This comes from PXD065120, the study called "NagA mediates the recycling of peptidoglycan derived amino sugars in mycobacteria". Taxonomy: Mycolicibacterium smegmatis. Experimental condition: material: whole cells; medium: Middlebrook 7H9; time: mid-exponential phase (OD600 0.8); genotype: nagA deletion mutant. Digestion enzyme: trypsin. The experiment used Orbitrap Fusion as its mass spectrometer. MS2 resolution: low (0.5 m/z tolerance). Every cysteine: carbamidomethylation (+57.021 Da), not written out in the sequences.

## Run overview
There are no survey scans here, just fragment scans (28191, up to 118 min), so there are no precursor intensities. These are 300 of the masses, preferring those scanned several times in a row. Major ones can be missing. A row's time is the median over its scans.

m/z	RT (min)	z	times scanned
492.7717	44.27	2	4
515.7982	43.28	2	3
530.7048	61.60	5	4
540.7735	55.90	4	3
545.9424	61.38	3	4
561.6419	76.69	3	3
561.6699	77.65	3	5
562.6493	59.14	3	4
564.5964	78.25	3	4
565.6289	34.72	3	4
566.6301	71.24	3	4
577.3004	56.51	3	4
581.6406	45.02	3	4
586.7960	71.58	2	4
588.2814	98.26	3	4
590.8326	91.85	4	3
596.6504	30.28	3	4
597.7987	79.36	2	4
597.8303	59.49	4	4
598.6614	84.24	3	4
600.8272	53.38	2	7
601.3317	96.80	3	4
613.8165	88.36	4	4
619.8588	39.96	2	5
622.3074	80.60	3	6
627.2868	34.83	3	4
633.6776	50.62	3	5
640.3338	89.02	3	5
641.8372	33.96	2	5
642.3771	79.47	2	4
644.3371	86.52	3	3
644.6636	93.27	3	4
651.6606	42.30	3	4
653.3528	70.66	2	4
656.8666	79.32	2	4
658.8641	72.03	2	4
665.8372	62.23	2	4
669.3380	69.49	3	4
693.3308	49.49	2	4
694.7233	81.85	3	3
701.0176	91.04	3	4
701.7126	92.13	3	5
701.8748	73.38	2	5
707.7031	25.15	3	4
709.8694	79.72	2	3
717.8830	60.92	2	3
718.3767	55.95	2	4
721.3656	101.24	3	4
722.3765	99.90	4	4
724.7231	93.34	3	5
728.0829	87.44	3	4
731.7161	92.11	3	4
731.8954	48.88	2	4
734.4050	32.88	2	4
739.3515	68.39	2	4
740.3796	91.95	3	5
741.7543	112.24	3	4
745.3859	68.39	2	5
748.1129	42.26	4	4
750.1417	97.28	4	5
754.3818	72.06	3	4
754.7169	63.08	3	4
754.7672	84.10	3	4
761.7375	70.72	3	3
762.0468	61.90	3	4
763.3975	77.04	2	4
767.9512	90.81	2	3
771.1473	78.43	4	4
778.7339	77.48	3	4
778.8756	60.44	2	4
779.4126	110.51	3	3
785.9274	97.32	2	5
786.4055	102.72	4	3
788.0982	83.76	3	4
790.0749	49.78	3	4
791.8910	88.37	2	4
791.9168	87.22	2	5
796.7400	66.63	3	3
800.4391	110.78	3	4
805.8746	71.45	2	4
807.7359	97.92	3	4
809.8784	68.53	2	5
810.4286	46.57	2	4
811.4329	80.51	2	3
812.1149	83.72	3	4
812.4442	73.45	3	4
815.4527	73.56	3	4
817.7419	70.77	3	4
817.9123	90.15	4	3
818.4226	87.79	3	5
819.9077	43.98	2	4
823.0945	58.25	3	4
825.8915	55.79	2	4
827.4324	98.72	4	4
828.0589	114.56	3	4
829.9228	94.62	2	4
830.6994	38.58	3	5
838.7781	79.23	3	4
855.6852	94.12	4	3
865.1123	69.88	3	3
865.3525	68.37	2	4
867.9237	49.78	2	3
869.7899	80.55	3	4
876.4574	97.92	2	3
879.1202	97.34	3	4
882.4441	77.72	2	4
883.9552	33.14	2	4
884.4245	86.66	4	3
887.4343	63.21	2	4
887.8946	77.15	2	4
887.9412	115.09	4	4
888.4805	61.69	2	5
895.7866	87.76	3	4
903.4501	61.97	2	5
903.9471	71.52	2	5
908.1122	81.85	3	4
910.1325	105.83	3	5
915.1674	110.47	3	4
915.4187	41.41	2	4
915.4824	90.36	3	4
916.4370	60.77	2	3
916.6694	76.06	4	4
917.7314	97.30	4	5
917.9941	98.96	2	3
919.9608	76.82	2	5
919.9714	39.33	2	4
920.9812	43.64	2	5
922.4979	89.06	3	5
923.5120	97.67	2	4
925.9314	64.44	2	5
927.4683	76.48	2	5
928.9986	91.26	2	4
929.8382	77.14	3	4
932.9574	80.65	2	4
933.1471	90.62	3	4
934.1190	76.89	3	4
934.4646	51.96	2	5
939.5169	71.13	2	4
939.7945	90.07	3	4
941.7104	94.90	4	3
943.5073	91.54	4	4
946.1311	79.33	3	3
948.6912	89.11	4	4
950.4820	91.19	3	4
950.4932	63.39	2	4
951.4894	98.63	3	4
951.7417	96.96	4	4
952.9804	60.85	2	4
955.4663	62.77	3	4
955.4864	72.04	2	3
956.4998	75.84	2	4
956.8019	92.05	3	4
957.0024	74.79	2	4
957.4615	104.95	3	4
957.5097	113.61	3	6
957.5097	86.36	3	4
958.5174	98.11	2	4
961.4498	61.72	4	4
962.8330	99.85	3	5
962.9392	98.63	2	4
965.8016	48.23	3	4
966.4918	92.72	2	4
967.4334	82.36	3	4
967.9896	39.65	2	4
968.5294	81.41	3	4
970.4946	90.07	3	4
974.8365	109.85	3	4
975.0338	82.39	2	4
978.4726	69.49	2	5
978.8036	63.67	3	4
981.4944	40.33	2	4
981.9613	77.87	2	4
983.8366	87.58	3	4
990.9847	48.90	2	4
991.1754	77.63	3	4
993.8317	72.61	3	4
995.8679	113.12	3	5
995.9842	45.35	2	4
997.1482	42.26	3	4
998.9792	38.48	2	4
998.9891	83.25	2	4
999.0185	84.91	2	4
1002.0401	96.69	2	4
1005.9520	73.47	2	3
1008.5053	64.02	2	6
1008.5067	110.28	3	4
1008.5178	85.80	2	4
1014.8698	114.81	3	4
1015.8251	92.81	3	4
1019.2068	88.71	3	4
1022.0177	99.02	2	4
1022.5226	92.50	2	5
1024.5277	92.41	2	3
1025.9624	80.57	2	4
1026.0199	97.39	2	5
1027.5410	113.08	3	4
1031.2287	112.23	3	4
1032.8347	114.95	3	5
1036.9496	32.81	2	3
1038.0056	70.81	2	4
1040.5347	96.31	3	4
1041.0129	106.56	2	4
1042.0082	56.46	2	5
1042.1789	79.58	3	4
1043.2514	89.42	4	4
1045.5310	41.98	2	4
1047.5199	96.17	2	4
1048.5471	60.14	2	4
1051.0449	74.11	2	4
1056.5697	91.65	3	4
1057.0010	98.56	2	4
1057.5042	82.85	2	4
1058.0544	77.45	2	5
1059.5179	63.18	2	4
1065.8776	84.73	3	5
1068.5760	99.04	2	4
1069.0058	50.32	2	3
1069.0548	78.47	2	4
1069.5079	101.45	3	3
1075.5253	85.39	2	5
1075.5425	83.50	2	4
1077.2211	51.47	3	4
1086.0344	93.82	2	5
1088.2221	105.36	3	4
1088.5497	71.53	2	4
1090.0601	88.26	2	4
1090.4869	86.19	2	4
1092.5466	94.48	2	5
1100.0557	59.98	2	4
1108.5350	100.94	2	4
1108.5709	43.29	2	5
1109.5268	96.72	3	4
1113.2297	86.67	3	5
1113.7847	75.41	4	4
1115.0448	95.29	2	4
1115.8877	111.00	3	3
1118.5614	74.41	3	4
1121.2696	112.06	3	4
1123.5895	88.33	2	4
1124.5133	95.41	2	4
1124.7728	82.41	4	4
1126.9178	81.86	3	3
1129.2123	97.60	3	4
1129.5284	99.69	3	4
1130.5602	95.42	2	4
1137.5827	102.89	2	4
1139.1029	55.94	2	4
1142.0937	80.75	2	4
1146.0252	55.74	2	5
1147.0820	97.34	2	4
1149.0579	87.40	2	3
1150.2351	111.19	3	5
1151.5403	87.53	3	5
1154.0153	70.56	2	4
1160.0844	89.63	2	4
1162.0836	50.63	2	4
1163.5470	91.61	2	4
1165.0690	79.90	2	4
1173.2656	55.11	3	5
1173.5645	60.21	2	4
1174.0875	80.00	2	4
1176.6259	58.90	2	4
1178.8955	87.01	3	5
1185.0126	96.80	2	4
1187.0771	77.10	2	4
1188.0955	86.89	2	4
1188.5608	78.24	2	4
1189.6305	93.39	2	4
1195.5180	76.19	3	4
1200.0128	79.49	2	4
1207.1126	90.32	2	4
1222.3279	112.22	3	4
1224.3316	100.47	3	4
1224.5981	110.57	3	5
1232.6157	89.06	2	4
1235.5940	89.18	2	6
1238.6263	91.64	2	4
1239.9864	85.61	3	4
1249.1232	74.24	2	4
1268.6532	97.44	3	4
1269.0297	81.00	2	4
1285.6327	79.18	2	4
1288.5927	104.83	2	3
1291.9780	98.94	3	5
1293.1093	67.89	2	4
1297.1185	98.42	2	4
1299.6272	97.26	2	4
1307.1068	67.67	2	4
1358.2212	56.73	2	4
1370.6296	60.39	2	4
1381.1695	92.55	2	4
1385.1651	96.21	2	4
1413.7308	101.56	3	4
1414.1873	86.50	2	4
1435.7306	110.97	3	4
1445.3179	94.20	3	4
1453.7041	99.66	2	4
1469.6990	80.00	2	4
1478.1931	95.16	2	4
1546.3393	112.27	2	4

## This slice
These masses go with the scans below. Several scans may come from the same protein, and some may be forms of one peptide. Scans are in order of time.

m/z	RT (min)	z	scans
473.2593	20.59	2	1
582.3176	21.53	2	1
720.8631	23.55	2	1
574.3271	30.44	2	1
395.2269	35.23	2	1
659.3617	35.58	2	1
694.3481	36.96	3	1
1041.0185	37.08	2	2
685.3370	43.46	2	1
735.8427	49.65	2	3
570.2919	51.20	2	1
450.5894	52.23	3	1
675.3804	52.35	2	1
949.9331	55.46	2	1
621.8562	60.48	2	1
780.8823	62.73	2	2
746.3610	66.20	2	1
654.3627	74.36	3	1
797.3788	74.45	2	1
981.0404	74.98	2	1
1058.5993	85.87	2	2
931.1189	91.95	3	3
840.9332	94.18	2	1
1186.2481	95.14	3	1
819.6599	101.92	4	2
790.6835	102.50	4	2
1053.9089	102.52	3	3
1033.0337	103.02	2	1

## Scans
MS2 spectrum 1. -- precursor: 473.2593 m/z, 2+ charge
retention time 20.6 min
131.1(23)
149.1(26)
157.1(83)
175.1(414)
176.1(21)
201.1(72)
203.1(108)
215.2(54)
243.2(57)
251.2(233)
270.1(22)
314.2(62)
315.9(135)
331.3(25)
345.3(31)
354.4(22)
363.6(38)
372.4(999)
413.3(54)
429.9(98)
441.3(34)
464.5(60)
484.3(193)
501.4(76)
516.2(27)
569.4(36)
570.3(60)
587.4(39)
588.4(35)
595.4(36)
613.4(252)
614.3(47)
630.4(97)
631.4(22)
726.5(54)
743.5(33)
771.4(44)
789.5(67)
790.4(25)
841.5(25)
Best candidate: SDIEAVRR
Assignment confidence: firm
Protein: Carbamoyl phosphate synthase large chain (carB, A0QWS5)
Explained peaks: 372.4 (y6(2+)) | 175.1 (y1 or a2) | 613.4 (y5-NH3) | 251.2 (y4(2+)) | 484.3 (y4-NH3) | 315.9 (y5(2+)) | 203.1 (b2) | 429.9 (y7(2+)) | 630.4 (y5) | 157.1 (y1-H2O) | 501.4 (y4) | 314.2 (y2-NH3) | 464.5 (p-H2O(2+)) | 413.3 (y3-NH3) | 726.5 (y6-NH3) | 614.3 (y5-NH3 isotope) | 771.4 (b7) | 516.2 (b5) | 331.3 (y2) | 841.5 (y7-NH3) | 631.4 (y5 isotope)

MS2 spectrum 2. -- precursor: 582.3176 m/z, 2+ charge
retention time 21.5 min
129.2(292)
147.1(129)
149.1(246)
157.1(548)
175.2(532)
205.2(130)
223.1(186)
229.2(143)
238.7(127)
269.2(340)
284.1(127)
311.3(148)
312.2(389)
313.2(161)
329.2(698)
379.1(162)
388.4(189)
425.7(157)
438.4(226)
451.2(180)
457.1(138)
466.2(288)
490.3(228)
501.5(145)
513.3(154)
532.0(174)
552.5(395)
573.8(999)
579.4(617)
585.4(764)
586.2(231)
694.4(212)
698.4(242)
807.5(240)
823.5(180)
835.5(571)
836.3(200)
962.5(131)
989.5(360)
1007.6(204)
Best candidate: ALREDIHPGR
Assignment confidence: firm
Protein: NAD(P)H dehydrogenase (Quinone) (MSMEI_0277, I7FCX0)
Explained peaks: 573.8 (p-H2O(2+)) | 585.4 (b5) | 329.2 (y3) | 579.4 (y5) | 835.5 (b7) | 157.1 (a2) | 175.2 (y1) | 312.2 (y3-NH3) | 989.5 (b9) | 466.2 (y4) | 698.4 (b6) | 586.2 (b5 isotope) | 490.3 (y8(2+)) | 694.4 (y6) | 823.5 (y7) | 311.3 (y3-H2O) | 962.5 (y8-NH3)

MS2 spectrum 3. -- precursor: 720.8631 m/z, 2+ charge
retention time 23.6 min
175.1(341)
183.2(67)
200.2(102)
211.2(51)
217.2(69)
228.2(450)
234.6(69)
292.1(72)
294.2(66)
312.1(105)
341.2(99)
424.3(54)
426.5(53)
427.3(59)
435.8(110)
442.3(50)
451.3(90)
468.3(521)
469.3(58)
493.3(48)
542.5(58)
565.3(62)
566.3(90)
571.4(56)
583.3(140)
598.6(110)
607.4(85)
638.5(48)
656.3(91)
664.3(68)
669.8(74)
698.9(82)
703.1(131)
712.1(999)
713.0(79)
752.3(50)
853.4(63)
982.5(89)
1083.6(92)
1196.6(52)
Best candidate: LNLTETADDHRR
Assignment confidence: firm
Protein: Two-component system response regulator (MSMEI_0957, I7FXE1)
Explained peaks: 712.1 (p-H2O(2+)) | 468.3 (y3) | 228.2 (b2) | 175.1 (y1) | 583.3 (y4) | 435.8 (y7(2+)) | 200.2 (a2) | 341.2 (b3) | 1083.6 (y9-NH3) | 451.3 (y3-NH3) | 566.3 (y4-NH3) | 982.5 (y8-NH3) | 607.4 (y10(2+)) | 664.3 (y11(2+)) | 853.4 (y7-NH3) | 565.3 (y4-H2O) | 469.3 (y3 isotope) | 571.4 (b5) | 424.3 (b4-H2O) | 1196.6 (y10-NH3) | 211.2 (b2-NH3) | 752.3 (y6-NH3) | 442.3 (b4)

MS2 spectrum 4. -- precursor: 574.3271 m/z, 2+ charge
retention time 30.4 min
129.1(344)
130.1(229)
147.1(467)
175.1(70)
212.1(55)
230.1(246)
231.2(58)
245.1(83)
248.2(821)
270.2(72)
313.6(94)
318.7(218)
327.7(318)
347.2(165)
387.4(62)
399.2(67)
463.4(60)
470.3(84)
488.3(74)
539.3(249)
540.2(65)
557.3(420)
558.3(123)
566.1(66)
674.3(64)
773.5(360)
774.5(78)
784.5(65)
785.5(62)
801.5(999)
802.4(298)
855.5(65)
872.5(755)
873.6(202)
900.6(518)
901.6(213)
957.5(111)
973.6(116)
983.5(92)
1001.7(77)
Best candidate: RIEASPFVTK
Assignment confidence: firm
Protein: Beta-carbonic anhydrase 1 (MSMEI_4858, I7G6I0)
Explained peaks: 801.5 (b7) | 248.2 (y2) | 900.6 (b8) | 147.1 (y1) | 557.3 (b5) | 129.1 (a1 or y1-H2O) | 327.7 (b6(2+)) | 802.4 (b7 isotope) | 539.3 (b5-H2O) | 230.1 (y2-H2O) | 318.7 (b6-H2O(2+)) | 901.6 (b8 isotope) | 347.2 (y3) | 558.3 (b5 isotope) | 973.6 (y9-H2O or a9) | 983.5 (b9-H2O) | 470.3 (b4) | 1001.7 (b9) | 270.2 (b2) | 399.2 (b3) | 784.5 (b7-NH3)

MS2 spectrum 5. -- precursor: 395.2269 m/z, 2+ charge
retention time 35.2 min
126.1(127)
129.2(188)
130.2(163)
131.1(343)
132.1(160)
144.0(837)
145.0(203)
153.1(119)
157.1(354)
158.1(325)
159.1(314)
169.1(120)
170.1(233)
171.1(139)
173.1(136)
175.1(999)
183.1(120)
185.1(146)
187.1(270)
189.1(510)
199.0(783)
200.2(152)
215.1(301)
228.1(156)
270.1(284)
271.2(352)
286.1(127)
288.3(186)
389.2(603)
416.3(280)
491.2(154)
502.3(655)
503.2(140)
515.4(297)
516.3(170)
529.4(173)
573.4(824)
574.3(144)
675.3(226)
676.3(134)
Best candidate: DTALTLR
Assignment confidence: firm
Protein: Aspartate carbamoyltransferase catalytic subunit (pyrB, A0QWS1)
Explained peaks: 175.1 (y1) | 573.4 (y5) | 199.0 (b2-H2O) | 502.3 (y4 or b5) | 389.2 (y3) | 189.1 (a2) | 157.1 (y1-H2O) | 270.1 (b3-H2O) | 288.3 (y2) | 574.3 (y5 isotope)

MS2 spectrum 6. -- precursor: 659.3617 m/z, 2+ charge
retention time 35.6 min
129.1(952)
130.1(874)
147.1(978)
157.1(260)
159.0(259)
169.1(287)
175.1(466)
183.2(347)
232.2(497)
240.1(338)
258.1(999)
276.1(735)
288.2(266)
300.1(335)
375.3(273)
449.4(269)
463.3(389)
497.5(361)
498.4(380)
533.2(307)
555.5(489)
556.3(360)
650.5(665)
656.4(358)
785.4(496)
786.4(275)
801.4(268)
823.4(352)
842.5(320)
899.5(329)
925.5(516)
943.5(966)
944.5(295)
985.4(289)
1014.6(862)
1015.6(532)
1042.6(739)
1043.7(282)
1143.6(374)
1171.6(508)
Best candidate: RLWVTEGTVEK
Assignment confidence: firm
Protein: Two-component system response regulator (MSMEI_0957, I7FXE1)
Explained peaks: 147.1 (y1) | 943.5 (b8) | 129.1 (a1 or y1-H2O) | 1042.6 (b9) | 276.1 (y2) | 650.5 (p-H2O(2+)) | 925.5 (b8-H2O) | 1171.6 (b10) | 785.4 (b6) | 555.5 (b4) | 656.4 (b5) | 842.5 (b7) | 533.2 (y5) | 944.5 (b8 isotope) | 1043.7 (b9 isotope) | 786.4 (b6 isotope) | 375.3 (y3) | 159.0 (immonium W)

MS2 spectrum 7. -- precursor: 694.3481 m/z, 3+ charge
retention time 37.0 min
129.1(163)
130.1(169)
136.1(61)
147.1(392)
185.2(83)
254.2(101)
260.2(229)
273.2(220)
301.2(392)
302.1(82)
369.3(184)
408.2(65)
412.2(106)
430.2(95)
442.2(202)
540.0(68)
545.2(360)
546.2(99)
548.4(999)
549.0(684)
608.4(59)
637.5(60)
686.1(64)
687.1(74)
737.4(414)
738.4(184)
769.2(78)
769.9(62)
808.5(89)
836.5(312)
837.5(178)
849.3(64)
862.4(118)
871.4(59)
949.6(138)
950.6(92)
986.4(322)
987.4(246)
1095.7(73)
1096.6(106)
Best candidate: HYEDPSAADPRPSAVEVIK
Assignment confidence: good
Protein: Carbamoyl phosphate synthase large chain (carB, A0QWS5)
Explained peaks: 548.4 (y10(2+)) | 147.1 (y1) | 301.2 (b2) | 545.2 (b4) | 986.4 (b9) | 987.4 (b9 isotope) | 260.2 (y2) | 273.2 (a2 or b4(2+)) | 130.1 (y1-NH3) | 129.1 (y1-H2O) | 412.2 (b3-H2O) | 546.2 (b4 isotope) | 430.2 (b3) | 769.2 (y15(2+)) | 1095.7 (y10) | 136.1 (immonium Y) | 871.4 (b8)

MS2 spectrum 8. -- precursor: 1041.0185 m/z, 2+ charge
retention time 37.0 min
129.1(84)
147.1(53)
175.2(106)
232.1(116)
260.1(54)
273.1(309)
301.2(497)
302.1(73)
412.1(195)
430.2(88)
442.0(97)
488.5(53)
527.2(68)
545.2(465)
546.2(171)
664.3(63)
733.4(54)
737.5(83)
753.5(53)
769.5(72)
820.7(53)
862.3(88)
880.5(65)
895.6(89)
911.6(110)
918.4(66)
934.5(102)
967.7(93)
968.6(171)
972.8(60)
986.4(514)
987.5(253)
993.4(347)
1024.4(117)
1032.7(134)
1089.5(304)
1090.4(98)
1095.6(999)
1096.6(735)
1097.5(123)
Same neutral mass as scan 7, at another charge and at about the same time. The peaks in common include scan 7's b2, b3, b4, b9, y1, y2 and y10.
Best candidate: HYEDPSAADPRPSAVEVIK
Assignment confidence: firm
Protein: Carbamoyl phosphate synthase large chain (carB, A0QWS5)
Explained peaks: 1095.6 (y10) | 1096.6 (y10 isotope) | 986.4 (b9) | 301.2 (b2) | 545.2 (b4) | 273.1 (a2) | 987.5 (b9 isotope) | 412.1 (b3-H2O) | 546.2 (b4 isotope) | 911.6 (b17(2+)) | 430.2 (b3) | 129.1 (y1-H2O) | 527.2 (b4-H2O) | 972.8 (y18(2+)) | 260.1 (y2) | 488.5 (y4) | 147.1 (y1)

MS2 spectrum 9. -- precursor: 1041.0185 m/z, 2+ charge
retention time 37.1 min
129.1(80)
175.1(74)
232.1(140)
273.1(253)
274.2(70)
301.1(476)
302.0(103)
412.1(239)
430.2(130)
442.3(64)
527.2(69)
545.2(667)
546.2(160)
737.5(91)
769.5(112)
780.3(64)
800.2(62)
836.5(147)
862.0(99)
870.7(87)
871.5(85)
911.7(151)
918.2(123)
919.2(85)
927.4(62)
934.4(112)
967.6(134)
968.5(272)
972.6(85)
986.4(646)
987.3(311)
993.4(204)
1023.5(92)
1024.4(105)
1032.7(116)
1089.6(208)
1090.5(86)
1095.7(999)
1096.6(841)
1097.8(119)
The same precursor as scan 8 and at about the same time. The peaks in common include that scan's b2, b3, b4, b9, b17(2+), y10 and y18(2+).
Best candidate: HYEDPSAADPRPSAVEVIK
Assignment confidence: firm
Protein: Carbamoyl phosphate synthase large chain (carB, A0QWS5)
Explained peaks: 1095.7 (y10) | 1096.6 (y10 isotope) | 545.2 (b4) | 986.4 (b9) | 301.1 (b2) | 987.3 (b9 isotope) | 273.1 (a2) | 412.1 (b3-H2O) | 546.2 (b4 isotope) | 911.7 (b17(2+)) | 430.2 (b3) | 862.0 (b16(2+)) | 972.6 (y18(2+)) | 871.5 (b8) | 129.1 (y1-H2O) | 527.2 (b4-H2O) | 800.2 (b7)

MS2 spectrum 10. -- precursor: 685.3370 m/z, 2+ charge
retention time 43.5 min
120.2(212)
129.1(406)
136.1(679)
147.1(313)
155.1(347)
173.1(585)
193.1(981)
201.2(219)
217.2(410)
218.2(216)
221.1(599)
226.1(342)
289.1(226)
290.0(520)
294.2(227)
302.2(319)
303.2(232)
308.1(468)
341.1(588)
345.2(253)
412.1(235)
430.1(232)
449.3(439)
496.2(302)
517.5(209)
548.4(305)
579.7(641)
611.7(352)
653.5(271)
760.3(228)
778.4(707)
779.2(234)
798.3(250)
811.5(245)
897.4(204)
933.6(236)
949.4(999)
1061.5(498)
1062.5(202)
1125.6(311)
Best candidate: FPGADATLTTTM[Oxidation]K
Assignment confidence: firm
Protein: Carbamoyl phosphate synthase large chain (carB, A0QWS5)
Explained peaks: 217.2 (a2) | 129.1 (y1-H2O) | 611.7 (y12(2+)) | 302.2 (b3) | 147.1 (y1) | 1125.6 (y11) | 496.2 (y4) | 345.2 (a4) | 811.5 (y7) | 294.2 (y2)

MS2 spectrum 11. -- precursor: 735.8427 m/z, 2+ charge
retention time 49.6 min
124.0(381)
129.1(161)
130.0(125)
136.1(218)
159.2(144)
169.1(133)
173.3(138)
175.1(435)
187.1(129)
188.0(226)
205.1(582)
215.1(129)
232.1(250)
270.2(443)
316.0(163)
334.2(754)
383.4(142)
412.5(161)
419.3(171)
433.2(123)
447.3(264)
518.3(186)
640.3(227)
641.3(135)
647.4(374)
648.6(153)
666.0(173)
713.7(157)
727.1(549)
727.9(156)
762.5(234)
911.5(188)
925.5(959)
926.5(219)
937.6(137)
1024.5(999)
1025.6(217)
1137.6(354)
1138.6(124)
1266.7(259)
Best candidate: GM[Oxidation]EIVYDEETLR
Assignment confidence: firm
Protein: Carbamoyl phosphate synthase large chain (carB, A0QWS5)
Explained peaks: 1024.5 (y8) | 925.5 (y7) | 334.2 (b3) | 205.1 (b2) | 727.1 (p-H2O(2+)) | 270.2 (y2-H2O) | 175.1 (y1) | 647.4 (y5) | 1137.6 (y9) | 447.3 (b4) | 1266.7 (y10) | 762.5 (y6) | 926.5 (y7 isotope) | 136.1 (immonium Y) | 1025.6 (y8 isotope) | 518.3 (y4 or a5) | 316.0 (b3-H2O) | 648.6 (y5 isotope) | 187.1 (b2-H2O) | 1138.6 (y9 isotope)

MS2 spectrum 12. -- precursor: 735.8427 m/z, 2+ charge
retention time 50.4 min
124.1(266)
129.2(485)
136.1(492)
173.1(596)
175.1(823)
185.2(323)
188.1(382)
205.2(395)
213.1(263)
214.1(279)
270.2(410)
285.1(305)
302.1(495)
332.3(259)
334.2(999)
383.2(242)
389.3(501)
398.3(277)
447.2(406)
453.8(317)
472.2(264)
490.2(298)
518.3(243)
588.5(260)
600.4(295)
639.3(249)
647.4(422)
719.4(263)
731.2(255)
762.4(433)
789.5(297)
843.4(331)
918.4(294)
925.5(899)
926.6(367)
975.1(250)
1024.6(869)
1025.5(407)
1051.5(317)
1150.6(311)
Same precursor as scan 11. Recurring here: scan 11's b2, b3, b4, y1, y5, y6, y7 and y8.
Best candidate: GM[Oxidation]EIVYDEETLR
Assignment confidence: firm
Protein: Carbamoyl phosphate synthase large chain (carB, A0QWS5)
Explained peaks: 334.2 (b3) | 925.5 (y7) | 1024.6 (y8) | 175.1 (y1) | 389.3 (y3) | 136.1 (immonium Y) | 762.4 (y6) | 647.4 (y5) | 270.2 (y2-H2O) | 1025.5 (y8 isotope) | 447.2 (b4) | 205.2 (b2) | 926.6 (y7 isotope) | 518.3 (y4)

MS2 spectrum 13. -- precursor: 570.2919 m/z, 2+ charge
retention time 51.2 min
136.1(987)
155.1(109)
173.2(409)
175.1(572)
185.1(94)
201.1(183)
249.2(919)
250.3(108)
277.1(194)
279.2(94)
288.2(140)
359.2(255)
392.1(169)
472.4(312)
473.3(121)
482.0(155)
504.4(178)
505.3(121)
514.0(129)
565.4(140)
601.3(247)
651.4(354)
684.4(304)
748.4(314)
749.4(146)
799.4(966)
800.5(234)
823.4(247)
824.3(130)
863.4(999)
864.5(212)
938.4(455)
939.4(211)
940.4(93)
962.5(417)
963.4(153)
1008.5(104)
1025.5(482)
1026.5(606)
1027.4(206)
Best candidate: IYDM[Oxidation]ELALR
Assignment confidence: firm
Protein: Carbamoyl phosphate synthase large chain (carB, A0QWS5)
Explained peaks: 863.4 (y7) | 136.1 (immonium Y) | 249.2 (a2) | 1026.5 (y8) | 175.1 (y1) | 748.4 (y6) | 472.4 (y4) | 359.2 (y3) | 601.3 (y5) | 864.5 (y7 isotope) | 1027.4 (y8 isotope) | 277.1 (b2) | 392.1 (b3) | 749.4 (y6 isotope) | 288.2 (y2) | 514.0 (y8(2+)) | 473.3 (y4 isotope) | 1008.5 (y8-H2O)

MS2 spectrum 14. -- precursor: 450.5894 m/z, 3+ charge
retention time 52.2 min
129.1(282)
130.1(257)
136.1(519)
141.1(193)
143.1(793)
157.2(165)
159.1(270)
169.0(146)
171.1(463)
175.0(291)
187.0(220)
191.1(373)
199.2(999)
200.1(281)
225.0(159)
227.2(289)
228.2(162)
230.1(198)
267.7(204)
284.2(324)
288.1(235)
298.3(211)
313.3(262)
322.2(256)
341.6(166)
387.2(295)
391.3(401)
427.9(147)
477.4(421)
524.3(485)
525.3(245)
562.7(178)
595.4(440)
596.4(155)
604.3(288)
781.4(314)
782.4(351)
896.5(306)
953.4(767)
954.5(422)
Best candidate: ILGLGDGEAHVIR
Assignment confidence: firm
Protein: Beta-carbonic anhydrase 1 (MSMEI_4858, I7G6I0)
Explained peaks: 199.2 (a2) | 953.4 (y9) | 524.3 (y4) | 595.4 (y5) | 954.5 (y9 isotope) | 477.4 (y9(2+)) | 391.3 (y7(2+)) | 284.2 (b3) | 781.4 (y7) | 896.5 (y8) | 387.2 (y3) | 175.0 (y1) | 227.2 (b2) | 288.1 (y2) | 298.3 (y5(2+)) | 562.7 (y11(2+)) | 157.2 (y1-H2O) | 596.4 (y5 isotope)

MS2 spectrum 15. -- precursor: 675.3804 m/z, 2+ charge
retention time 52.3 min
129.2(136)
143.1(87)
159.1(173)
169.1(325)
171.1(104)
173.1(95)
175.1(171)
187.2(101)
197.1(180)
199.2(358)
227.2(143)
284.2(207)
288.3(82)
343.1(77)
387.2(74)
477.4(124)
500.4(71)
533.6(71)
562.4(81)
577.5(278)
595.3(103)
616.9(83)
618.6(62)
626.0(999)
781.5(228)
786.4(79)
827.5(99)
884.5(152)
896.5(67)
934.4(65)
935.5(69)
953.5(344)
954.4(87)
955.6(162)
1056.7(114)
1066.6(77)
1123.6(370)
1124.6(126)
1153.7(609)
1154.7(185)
Same neutral mass as scan 14, at another charge and at about the same time. The peaks in common include that scan's y2, y3, y5, y7, y8, y9, y9(2+) and y11(2+).
Best candidate: ILGLGDGEAHVIR
Assignment confidence: firm
Protein: Beta-carbonic anhydrase 1 (MSMEI_4858, I7G6I0)
Explained peaks: 1123.6 (y11) | 199.2 (a2) | 953.5 (y9) | 781.5 (y7) | 284.2 (b3) | 175.1 (y1) | 227.2 (b2) | 1124.6 (y11 isotope) | 477.4 (y9(2+)) | 595.3 (y5) | 954.4 (y9 isotope) | 288.3 (y2) | 562.4 (y11(2+)) | 1066.6 (y10) | 387.2 (y3) | 533.6 (y10(2+)) | 896.5 (y8)

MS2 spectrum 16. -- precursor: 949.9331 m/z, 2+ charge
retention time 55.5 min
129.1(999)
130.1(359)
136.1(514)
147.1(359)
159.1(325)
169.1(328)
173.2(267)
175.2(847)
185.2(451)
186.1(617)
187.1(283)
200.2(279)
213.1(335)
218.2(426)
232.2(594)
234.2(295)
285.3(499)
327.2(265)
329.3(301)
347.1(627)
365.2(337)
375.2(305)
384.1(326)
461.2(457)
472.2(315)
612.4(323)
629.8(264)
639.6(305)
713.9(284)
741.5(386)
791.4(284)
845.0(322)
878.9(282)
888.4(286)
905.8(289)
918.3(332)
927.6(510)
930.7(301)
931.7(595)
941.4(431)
Best candidate: STGEVM[Oxidation]GIDHDFGTAFAK
Assignment confidence: good
Protein: Carbamoyl phosphate synthase large chain (carB, A0QWS5)
Explained peaks: 129.1 (y1-H2O) | 347.1 (y3-H2O or a4) | 218.2 (y2 or a3) | 741.5 (y7) | 147.1 (y1) | 365.2 (y3) | 375.2 (b4) | 888.4 (b9-H2O) | 791.4 (b8) | 200.2 (y2-H2O)

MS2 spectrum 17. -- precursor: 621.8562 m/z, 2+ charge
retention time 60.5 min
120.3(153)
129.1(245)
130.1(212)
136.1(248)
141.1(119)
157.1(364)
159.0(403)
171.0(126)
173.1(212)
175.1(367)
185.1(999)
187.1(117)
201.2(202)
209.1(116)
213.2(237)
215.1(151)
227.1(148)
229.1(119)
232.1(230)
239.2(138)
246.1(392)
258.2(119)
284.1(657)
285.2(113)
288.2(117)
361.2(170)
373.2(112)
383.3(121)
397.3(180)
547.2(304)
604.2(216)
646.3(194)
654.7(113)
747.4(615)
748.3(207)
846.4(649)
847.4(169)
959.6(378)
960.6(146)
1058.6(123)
Best candidate: ALVIVTVGEDAR
Assignment confidence: firm
Protein: NAD(P)H dehydrogenase (Quinone) (MSMEI_0277, I7FCX0)
Explained peaks: 185.1 (b2) | 284.1 (b3) | 846.4 (y8) | 747.4 (y7) | 246.1 (y2) | 959.6 (y9) | 175.1 (y1) | 157.1 (a2 or y1-H2O) | 547.2 (y5) | 748.3 (y7 isotope) | 646.3 (y6) | 397.3 (b4) | 361.2 (y3) | 847.4 (y8 isotope) | 960.6 (y9 isotope) | 1058.6 (y10) | 229.1 (y2-NH3)

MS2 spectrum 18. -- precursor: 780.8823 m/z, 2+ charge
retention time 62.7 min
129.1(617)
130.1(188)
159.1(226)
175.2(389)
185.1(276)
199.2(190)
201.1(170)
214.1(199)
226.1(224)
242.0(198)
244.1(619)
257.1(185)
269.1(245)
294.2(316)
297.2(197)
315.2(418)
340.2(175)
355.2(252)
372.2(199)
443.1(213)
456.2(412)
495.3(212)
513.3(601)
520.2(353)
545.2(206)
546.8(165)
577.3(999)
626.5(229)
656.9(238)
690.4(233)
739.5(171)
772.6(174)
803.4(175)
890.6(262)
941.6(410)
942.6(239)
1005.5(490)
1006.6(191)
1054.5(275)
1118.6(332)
Best candidate: ADGAQIDSLLGPEM[Oxidation]K
Assignment confidence: firm
Protein: Carbamoyl phosphate synthase large chain (carB, A0QWS5)
Explained peaks: 577.3 (y5) | 244.1 (b3) | 129.1 (y1-H2O) | 1005.5 (y9) | 315.2 (b4) | 520.2 (y4) | 1118.6 (y10) | 294.2 (y2) | 890.6 (y8) | 690.4 (y6) | 159.1 (a2) | 226.1 (b3-H2O) | 443.1 (b5) | 297.2 (b4-H2O) | 1006.6 (y9 isotope) | 803.4 (y7)

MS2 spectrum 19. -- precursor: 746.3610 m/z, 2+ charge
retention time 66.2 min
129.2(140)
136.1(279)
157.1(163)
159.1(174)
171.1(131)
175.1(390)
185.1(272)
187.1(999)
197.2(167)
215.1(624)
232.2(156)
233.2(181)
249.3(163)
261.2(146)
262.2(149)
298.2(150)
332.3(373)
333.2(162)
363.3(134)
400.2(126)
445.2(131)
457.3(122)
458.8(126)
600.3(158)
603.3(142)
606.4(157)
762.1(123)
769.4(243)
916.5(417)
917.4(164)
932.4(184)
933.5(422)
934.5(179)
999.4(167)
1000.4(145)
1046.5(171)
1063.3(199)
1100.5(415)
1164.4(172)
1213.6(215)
Best candidate: TIITM[Oxidation]FYENSTR
Assignment confidence: firm
Protein: Aspartate carbamoyltransferase catalytic subunit (pyrB, A0QWS1)
Explained peaks: 187.1 (a2) | 215.1 (b2) | 916.5 (y7) | 175.1 (y1) | 136.1 (immonium Y) | 769.4 (y6) | 1063.3 (y8) | 1164.4 (y9) | 1046.5 (y8-NH3) | 197.2 (b2-H2O) | 917.4 (y7 isotope) | 157.1 (y1-H2O) | 606.4 (y5) | 363.3 (y3) | 458.8 (y7(2+))

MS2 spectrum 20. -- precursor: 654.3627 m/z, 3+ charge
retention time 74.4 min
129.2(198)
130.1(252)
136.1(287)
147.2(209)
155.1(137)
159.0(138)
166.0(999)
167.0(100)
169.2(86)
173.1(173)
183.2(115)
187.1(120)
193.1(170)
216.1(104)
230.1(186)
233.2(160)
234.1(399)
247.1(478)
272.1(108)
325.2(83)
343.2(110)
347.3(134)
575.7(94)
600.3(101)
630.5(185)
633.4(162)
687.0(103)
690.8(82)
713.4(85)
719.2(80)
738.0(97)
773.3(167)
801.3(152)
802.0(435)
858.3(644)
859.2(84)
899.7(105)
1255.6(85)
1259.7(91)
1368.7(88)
Best candidate: VM[Oxidation]LGATITQLRDEGLLSK
Assignment confidence: good
Protein: Carbamoyl phosphate synthase large chain (carB, A0QWS5)
Explained peaks: 858.3 (y16(2+)) | 247.1 (b2) | 234.1 (y2) | 130.1 (y1-NH3) | 147.2 (y1) | 129.2 (y1-H2O) | 630.5 (y11(2+)) | 773.3 (y14(2+)) | 801.3 (y15(2+)) | 347.3 (y3) | 216.1 (y2-H2O) | 687.0 (y12(2+)) | 1259.7 (y11)

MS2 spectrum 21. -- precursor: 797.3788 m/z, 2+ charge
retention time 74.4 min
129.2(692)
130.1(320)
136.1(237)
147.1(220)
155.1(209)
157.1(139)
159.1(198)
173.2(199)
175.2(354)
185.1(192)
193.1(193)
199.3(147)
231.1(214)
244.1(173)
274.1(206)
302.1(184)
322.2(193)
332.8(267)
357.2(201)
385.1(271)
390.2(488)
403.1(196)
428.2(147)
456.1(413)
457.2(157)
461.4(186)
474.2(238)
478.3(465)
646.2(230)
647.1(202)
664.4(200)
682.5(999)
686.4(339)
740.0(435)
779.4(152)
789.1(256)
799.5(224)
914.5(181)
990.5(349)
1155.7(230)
Best candidate: DDATAILDDADRFR
Assignment confidence: firm
Protein: Aspartate carbamoyltransferase catalytic subunit (pyrB, A0QWS1)
Explained peaks: 682.5 (y12(2+)) | 478.3 (y3) | 740.0 (y13(2+)) | 456.1 (b5-H2O) | 175.2 (y1) | 990.5 (y8-NH3) | 385.1 (b4-H2O) | 474.2 (b5) | 231.1 (b2) | 274.1 (a3) | 664.4 (y5) | 403.1 (b4) | 322.2 (y2) | 461.4 (y3-NH3) | 302.1 (b3) | 457.2 (b5-H2O isotope) | 779.4 (y6) | 157.1 (y1-H2O)

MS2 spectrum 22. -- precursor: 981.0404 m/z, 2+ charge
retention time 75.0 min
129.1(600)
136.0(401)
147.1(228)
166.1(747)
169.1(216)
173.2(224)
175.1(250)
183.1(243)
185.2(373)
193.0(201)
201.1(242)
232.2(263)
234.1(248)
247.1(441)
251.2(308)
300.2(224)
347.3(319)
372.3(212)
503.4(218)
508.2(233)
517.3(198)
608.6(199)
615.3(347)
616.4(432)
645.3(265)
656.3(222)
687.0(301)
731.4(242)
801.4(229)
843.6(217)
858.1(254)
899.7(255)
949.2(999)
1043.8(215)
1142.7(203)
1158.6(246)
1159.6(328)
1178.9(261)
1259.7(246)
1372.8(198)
The same neutral mass as scan 20, in a different charge state. The peaks in common include scan 20's b2, y1, y2, y3, y11, y12(2+), y15(2+) and y16(2+).
Best candidate: VM[Oxidation]LGATITQLRDEGLLSK
Assignment confidence: firm
Protein: Carbamoyl phosphate synthase large chain (carB, A0QWS5)
Explained peaks: 129.1 (y1-H2O) | 247.1 (b2) | 347.3 (y3) | 687.0 (y12(2+)) | 858.1 (y16(2+)) | 234.1 (y2) | 1158.6 (y10) | 1259.7 (y11) | 801.4 (y15(2+)) | 147.1 (y1) | 517.3 (y5) | 1372.8 (y12)

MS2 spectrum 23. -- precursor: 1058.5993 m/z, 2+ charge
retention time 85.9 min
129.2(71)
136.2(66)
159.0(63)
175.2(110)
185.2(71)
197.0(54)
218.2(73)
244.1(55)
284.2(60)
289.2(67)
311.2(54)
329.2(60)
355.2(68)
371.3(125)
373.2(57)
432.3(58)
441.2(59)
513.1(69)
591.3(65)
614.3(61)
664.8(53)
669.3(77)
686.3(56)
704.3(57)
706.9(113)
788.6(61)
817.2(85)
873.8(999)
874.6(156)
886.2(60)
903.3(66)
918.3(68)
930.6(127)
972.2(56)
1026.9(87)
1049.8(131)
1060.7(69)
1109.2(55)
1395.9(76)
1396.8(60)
Best candidate: IAADIGYPVLVRPSYVLGGR
Assignment confidence: good
Protein: Carbamoyl phosphate synthase large chain (carB, A0QWS5)
Explained peaks: 873.8 (y16(2+)) | 1049.8 (p-H2O(2+)) | 371.3 (b4) | 706.9 (y13(2+)) | 175.2 (y1) | 817.2 (y15(2+)) | 1395.9 (y13-NH3) | 185.2 (b2) | 289.2 (y3) | 136.2 (immonium Y) | 788.6 (y14(2+)) | 1396.8 (y13-NH3 isotope) | 704.3 (b7) | 686.3 (b7-H2O)

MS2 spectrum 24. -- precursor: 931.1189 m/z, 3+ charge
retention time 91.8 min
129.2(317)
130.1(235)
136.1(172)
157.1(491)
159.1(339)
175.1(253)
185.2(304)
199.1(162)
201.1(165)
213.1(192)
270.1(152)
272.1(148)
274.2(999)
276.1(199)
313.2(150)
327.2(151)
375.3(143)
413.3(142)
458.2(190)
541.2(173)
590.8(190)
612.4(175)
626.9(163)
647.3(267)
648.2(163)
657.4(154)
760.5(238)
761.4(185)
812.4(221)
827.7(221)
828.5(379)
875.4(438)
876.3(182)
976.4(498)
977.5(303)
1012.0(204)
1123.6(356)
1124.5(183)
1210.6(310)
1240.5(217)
Best candidate: AIQGETGIKPEWAAESFTDLEEDVR
Assignment confidence: firm
Protein: Beta-carbonic anhydrase 1 (MSMEI_4858, I7G6I0)
Explained peaks: 274.2 (y2) | 976.4 (y8) | 157.1 (a2 or y1-H2O) | 875.4 (y7) | 1123.6 (y9) | 159.1 (immonium W) | 1210.6 (y10) | 185.2 (b2) | 977.5 (y8 isotope) | 647.3 (y5) | 175.1 (y1) | 760.5 (y6) | 1240.5 (y22(2+)) | 1124.5 (y9 isotope) | 876.3 (y7 isotope) | 657.4 (b7) | 313.2 (b3)

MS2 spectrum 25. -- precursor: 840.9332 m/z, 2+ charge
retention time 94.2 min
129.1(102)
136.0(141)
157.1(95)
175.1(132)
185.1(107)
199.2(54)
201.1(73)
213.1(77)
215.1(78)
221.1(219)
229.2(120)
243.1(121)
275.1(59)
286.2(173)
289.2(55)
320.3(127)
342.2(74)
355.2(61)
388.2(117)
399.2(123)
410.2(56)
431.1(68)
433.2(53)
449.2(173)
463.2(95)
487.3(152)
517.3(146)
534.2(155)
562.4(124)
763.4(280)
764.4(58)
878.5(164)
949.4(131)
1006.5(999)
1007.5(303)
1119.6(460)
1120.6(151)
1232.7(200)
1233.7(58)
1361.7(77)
Best candidate: YGVELIGADFEAIQR
Assignment confidence: firm
Protein: Carbamoyl phosphate synthase large chain (carB, A0QWS5)
Explained peaks: 1006.5 (y9) | 1119.6 (y10) | 1007.5 (y9 isotope) | 763.4 (y6) | 221.1 (b2) | 1232.7 (y11) | 286.2 (y2-NH3) | 449.2 (b4) | 878.5 (y7) | 534.2 (a5) | 487.3 (y4) | 1120.6 (y10 isotope) | 175.1 (y1) | 949.4 (y8) | 320.3 (b3) | 562.4 (b5) | 399.2 (y3-NH3) | 157.1 (y1-H2O) | 1361.7 (y12) | 431.1 (b4-H2O) | 1233.7 (y11 isotope) | 764.4 (y6 isotope)

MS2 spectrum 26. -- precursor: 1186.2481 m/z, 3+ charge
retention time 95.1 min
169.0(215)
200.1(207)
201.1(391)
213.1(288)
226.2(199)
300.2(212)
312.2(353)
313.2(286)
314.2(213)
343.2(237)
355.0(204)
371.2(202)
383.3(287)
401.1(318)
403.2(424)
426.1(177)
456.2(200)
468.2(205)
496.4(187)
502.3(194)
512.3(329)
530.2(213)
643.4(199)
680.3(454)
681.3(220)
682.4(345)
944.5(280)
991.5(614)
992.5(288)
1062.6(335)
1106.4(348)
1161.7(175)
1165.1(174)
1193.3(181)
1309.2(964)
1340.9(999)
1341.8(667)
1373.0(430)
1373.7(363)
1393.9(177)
Best candidate: ETVAELGLPVVVRPSFTM[Oxidation]GGLGSGM[Oxidation]AYSAEDVER
Assignment confidence: tentative
Protein: Carbamoyl phosphate synthase large chain (carB, A0QWS5), if the peptide is right
Explained peaks: 991.5 (b10-H2O or b19-H2O(2+)) | 1373.0 (y26(2+)) | 403.2 (y3) | 201.1 (b4(2+)) | 312.2 (b3-H2O) | 682.4 (b13(2+) or b7-H2O) | 512.3 (b5-H2O) | 401.1 (b4) | 213.1 (b2-H2O) | 383.3 (b4-H2O) | 530.2 (b5) | 643.4 (b6) | 502.3 (a5)

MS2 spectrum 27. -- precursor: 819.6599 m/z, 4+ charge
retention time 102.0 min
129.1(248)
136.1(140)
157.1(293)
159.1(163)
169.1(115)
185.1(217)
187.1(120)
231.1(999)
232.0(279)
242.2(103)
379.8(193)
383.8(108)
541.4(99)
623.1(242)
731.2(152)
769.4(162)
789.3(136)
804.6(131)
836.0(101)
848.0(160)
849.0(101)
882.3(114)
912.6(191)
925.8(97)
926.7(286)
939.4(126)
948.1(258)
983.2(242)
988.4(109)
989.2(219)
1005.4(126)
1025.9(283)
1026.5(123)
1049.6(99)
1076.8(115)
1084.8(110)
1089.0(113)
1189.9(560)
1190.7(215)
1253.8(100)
Best candidate: AIQGETGIKPEWAAESFTDLEEDVRQSLR
Assignment confidence: firm
Protein: Beta-carbonic anhydrase 1 (MSMEI_4858, I7G6I0)
Explained peaks: 1189.9 (y20(2+)) | 926.7 (y24(3+)) | 948.1 (y16(2+)) | 623.1 (y10(2+)) | 185.1 (b2) | 379.8 (y6(2+)) | 912.6 (y15(2+)) | 159.1 (immonium W) | 848.0 (y14(2+)) | 731.2 (y12(2+)) | 804.6 (y13(2+)) | 1076.8 (y18(2+)) | 1253.8 (y21(2+))

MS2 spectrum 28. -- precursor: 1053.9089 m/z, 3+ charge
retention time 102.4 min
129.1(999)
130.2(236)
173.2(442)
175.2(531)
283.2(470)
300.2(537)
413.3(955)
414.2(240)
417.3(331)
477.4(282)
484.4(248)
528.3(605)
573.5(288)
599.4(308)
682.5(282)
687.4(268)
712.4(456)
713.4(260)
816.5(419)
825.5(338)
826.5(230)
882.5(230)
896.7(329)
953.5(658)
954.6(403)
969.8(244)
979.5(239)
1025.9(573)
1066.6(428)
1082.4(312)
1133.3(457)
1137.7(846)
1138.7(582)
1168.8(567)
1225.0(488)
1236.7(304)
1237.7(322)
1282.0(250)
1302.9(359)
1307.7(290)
Best candidate: GNKIDALLATLGGQTALNTAVALHENGVLER
Assignment confidence: firm
Protein: Carbamoyl phosphate synthase large chain (carB, A0QWS5)
Explained peaks: 413.3 (b4) | 1137.7 (y10) | 953.5 (y8) | 528.3 (b5) | 1138.7 (y10 isotope) | 1025.9 (y20(2+)) | 300.2 (b3) | 175.2 (y1) | 1225.0 (y24(2+)) | 283.2 (b3-NH3) | 712.4 (b7) | 1066.6 (y9) | 816.5 (y7) | 954.6 (y8 isotope) | 825.5 (b8) | 417.3 (y3) | 896.7 (b9) | 1082.4 (y21(2+)) | 599.4 (b6) | 1236.7 (y11) | 1307.7 (y12) | 573.5 (y5) | 477.4 (y8(2+)) | 687.4 (y6) | 713.4 (b7 isotope) | 414.2 (b4 isotope) | 979.5 (b10-H2O) | 826.5 (b8 isotope) | 882.5 (b27(3+))

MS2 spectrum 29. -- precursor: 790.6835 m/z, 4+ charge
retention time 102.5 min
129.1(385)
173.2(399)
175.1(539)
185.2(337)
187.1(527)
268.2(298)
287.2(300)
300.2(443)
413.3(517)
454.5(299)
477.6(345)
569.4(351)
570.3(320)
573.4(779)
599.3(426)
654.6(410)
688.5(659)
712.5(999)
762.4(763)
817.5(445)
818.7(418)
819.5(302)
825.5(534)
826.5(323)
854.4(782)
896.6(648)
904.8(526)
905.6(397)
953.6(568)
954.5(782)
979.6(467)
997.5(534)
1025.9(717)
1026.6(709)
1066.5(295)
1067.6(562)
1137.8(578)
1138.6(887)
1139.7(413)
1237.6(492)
Same neutral mass as scan 28, in a different charge state and at about the same time. The peaks in common include that scan's b8, b9, y1, y5, y8, y9, y10 and y20(2+).
Best candidate: GNKIDALLATLGGQTALNTAVALHENGVLER
Assignment confidence: firm
Protein: Carbamoyl phosphate synthase large chain (carB, A0QWS5)
Explained peaks: 712.5 (b7) | 954.5 (y28(3+)) | 854.4 (y16(2+) or y25(3+)) | 573.4 (y5) | 1025.9 (y20(2+)) | 896.6 (b9) | 1137.8 (y10) | 953.6 (y8) | 175.1 (y1) | 825.5 (b8) | 997.5 (y19(2+) or b10) | 904.8 (y17(2+)) | 413.3 (b4) | 1237.6 (b25(2+)) | 979.6 (b10-H2O) | 300.2 (b3) | 599.3 (b6) | 654.6 (y12(2+)) | 826.5 (b8 isotope) | 287.2 (y5(2+) or y2-NH3) | 1066.5 (y9)

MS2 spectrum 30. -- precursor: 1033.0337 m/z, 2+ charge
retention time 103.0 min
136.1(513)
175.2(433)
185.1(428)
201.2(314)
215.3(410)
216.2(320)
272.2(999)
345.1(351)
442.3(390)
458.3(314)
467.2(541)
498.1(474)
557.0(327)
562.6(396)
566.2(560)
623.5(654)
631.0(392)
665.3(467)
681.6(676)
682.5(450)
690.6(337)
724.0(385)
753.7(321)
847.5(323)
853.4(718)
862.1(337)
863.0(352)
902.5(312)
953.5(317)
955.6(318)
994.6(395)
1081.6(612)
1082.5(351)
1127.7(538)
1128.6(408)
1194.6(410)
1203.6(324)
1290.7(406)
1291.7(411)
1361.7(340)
Best candidate: VLTNEFAYGDVDSVLGIPR
Assignment confidence: good
Protein: NAD(P)H dehydrogenase (Quinone) (MSMEI_0277, I7FCX0)
Explained peaks: 272.2 (y2) | 681.6 (y13(2+)) | 1127.7 (y11) | 136.1 (immonium Y) | 175.2 (y1) | 185.1 (a2) | 1291.7 (y12 isotope) | 1128.6 (y11 isotope) | 1290.7 (y12) | 442.3 (y4) | 1361.7 (y13) | 955.6 (y9)

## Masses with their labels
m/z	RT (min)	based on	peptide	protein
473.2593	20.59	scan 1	SDIEAVRR	carB
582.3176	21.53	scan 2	ALREDIHPGR	NAD(P)H dehydrogenase (Quinone) (I7FCX0)
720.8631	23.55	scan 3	LNLTETADDHRR	Two-component system response regulator (I7FXE1)
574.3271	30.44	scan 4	RIEASPFVTK	Beta-carbonic anhydrase 1 (I7G6I0)
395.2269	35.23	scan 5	DTALTLR	pyrB
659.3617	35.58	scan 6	RLWVTEGTVEK	Two-component system response regulator (I7FXE1)
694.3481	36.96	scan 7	HYEDPSAADPRPSAVEVIK	carB
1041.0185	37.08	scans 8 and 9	HYEDPSAADPRPSAVEVIK	carB
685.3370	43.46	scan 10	FPGADATLTTTM[Oxidation]K	carB
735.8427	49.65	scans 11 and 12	GM[Oxidation]EIVYDEETLR	carB
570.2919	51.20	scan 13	IYDM[Oxidation]ELALR	carB
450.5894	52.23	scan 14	ILGLGDGEAHVIR	Beta-carbonic anhydrase 1 (I7G6I0)
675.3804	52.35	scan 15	ILGLGDGEAHVIR	Beta-carbonic anhydrase 1 (I7G6I0)
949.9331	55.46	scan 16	STGEVM[Oxidation]GIDHDFGTAFAK	carB
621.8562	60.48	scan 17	ALVIVTVGEDAR	NAD(P)H dehydrogenase (Quinone) (I7FCX0)
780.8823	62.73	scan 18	ADGAQIDSLLGPEM[Oxidation]K	carB
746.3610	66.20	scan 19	TIITM[Oxidation]FYENSTR	pyrB
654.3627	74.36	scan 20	VM[Oxidation]LGATITQLRDEGLLSK	carB
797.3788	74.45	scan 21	DDATAILDDADRFR	pyrB
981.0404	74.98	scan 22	VM[Oxidation]LGATITQLRDEGLLSK	carB
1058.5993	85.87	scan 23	IAADIGYPVLVRPSYVLGGR	carB
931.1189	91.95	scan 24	AIQGETGIKPEWAAESFTDLEEDVR	Beta-carbonic anhydrase 1 (I7G6I0)
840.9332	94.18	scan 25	YGVELIGADFEAIQR	carB
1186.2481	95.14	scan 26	ETVAELGLPVVVRPSFTM[Oxidation]GGLGSGM[Oxidation]AYSAEDVER (uncertain)	carB, if the peptide is right
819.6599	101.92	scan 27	AIQGETGIKPEWAAESFTDLEEDVRQSLR	Beta-carbonic anhydrase 1 (I7G6I0)
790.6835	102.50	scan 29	GNKIDALLATLGGQTALNTAVALHENGVLER	carB
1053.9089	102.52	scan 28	GNKIDALLATLGGQTALNTAVALHENGVLER	carB
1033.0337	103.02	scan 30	VLTNEFAYGDVDSVLGIPR	NAD(P)H dehydrogenase (Quinone) (I7FCX0)

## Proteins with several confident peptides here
- Scans 1, 7, 8, 9, 10, 11, 12, 13, 16, 18, 20, 22, 23, 25, 28 and 29: 11 peptides of Carbamoyl phosphate synthase large chain (carB, A0QWS5). These scans cover residues 85-130, 371-383, 438-446, 718-749, 818-825, 882-899, 927-959 and 1023-1041 of its 1115 residues. Scan 26 may belong here too.
- Scans 2, 17 and 30: 3 peptides of NAD(P)H dehydrogenase (Quinone) (MSMEI_0277, I7FCX0). These scans cover residues 120-138, 150-161 and 243-252 of its 264 residues.
- Scans 3 and 6: 2 peptides of Two-component system response regulator (MSMEI_0957, I7FXE1). These scans cover residues 176-186 and 195-206 of its 217 residues.
- Scans 4, 14, 15, 24 and 27: 4 peptides of Beta-carbonic anhydrase 1 (MSMEI_4858, I7G6I0). These scans cover residues 45-57 and 104-142 of its 163 residues.
- Scans 5, 19 and 21: 3 peptides of Aspartate carbamoyltransferase catalytic subunit (pyrB, A0QWS1). These scans cover residues 15-28, 46-57 and 91-97 of its 318 residues.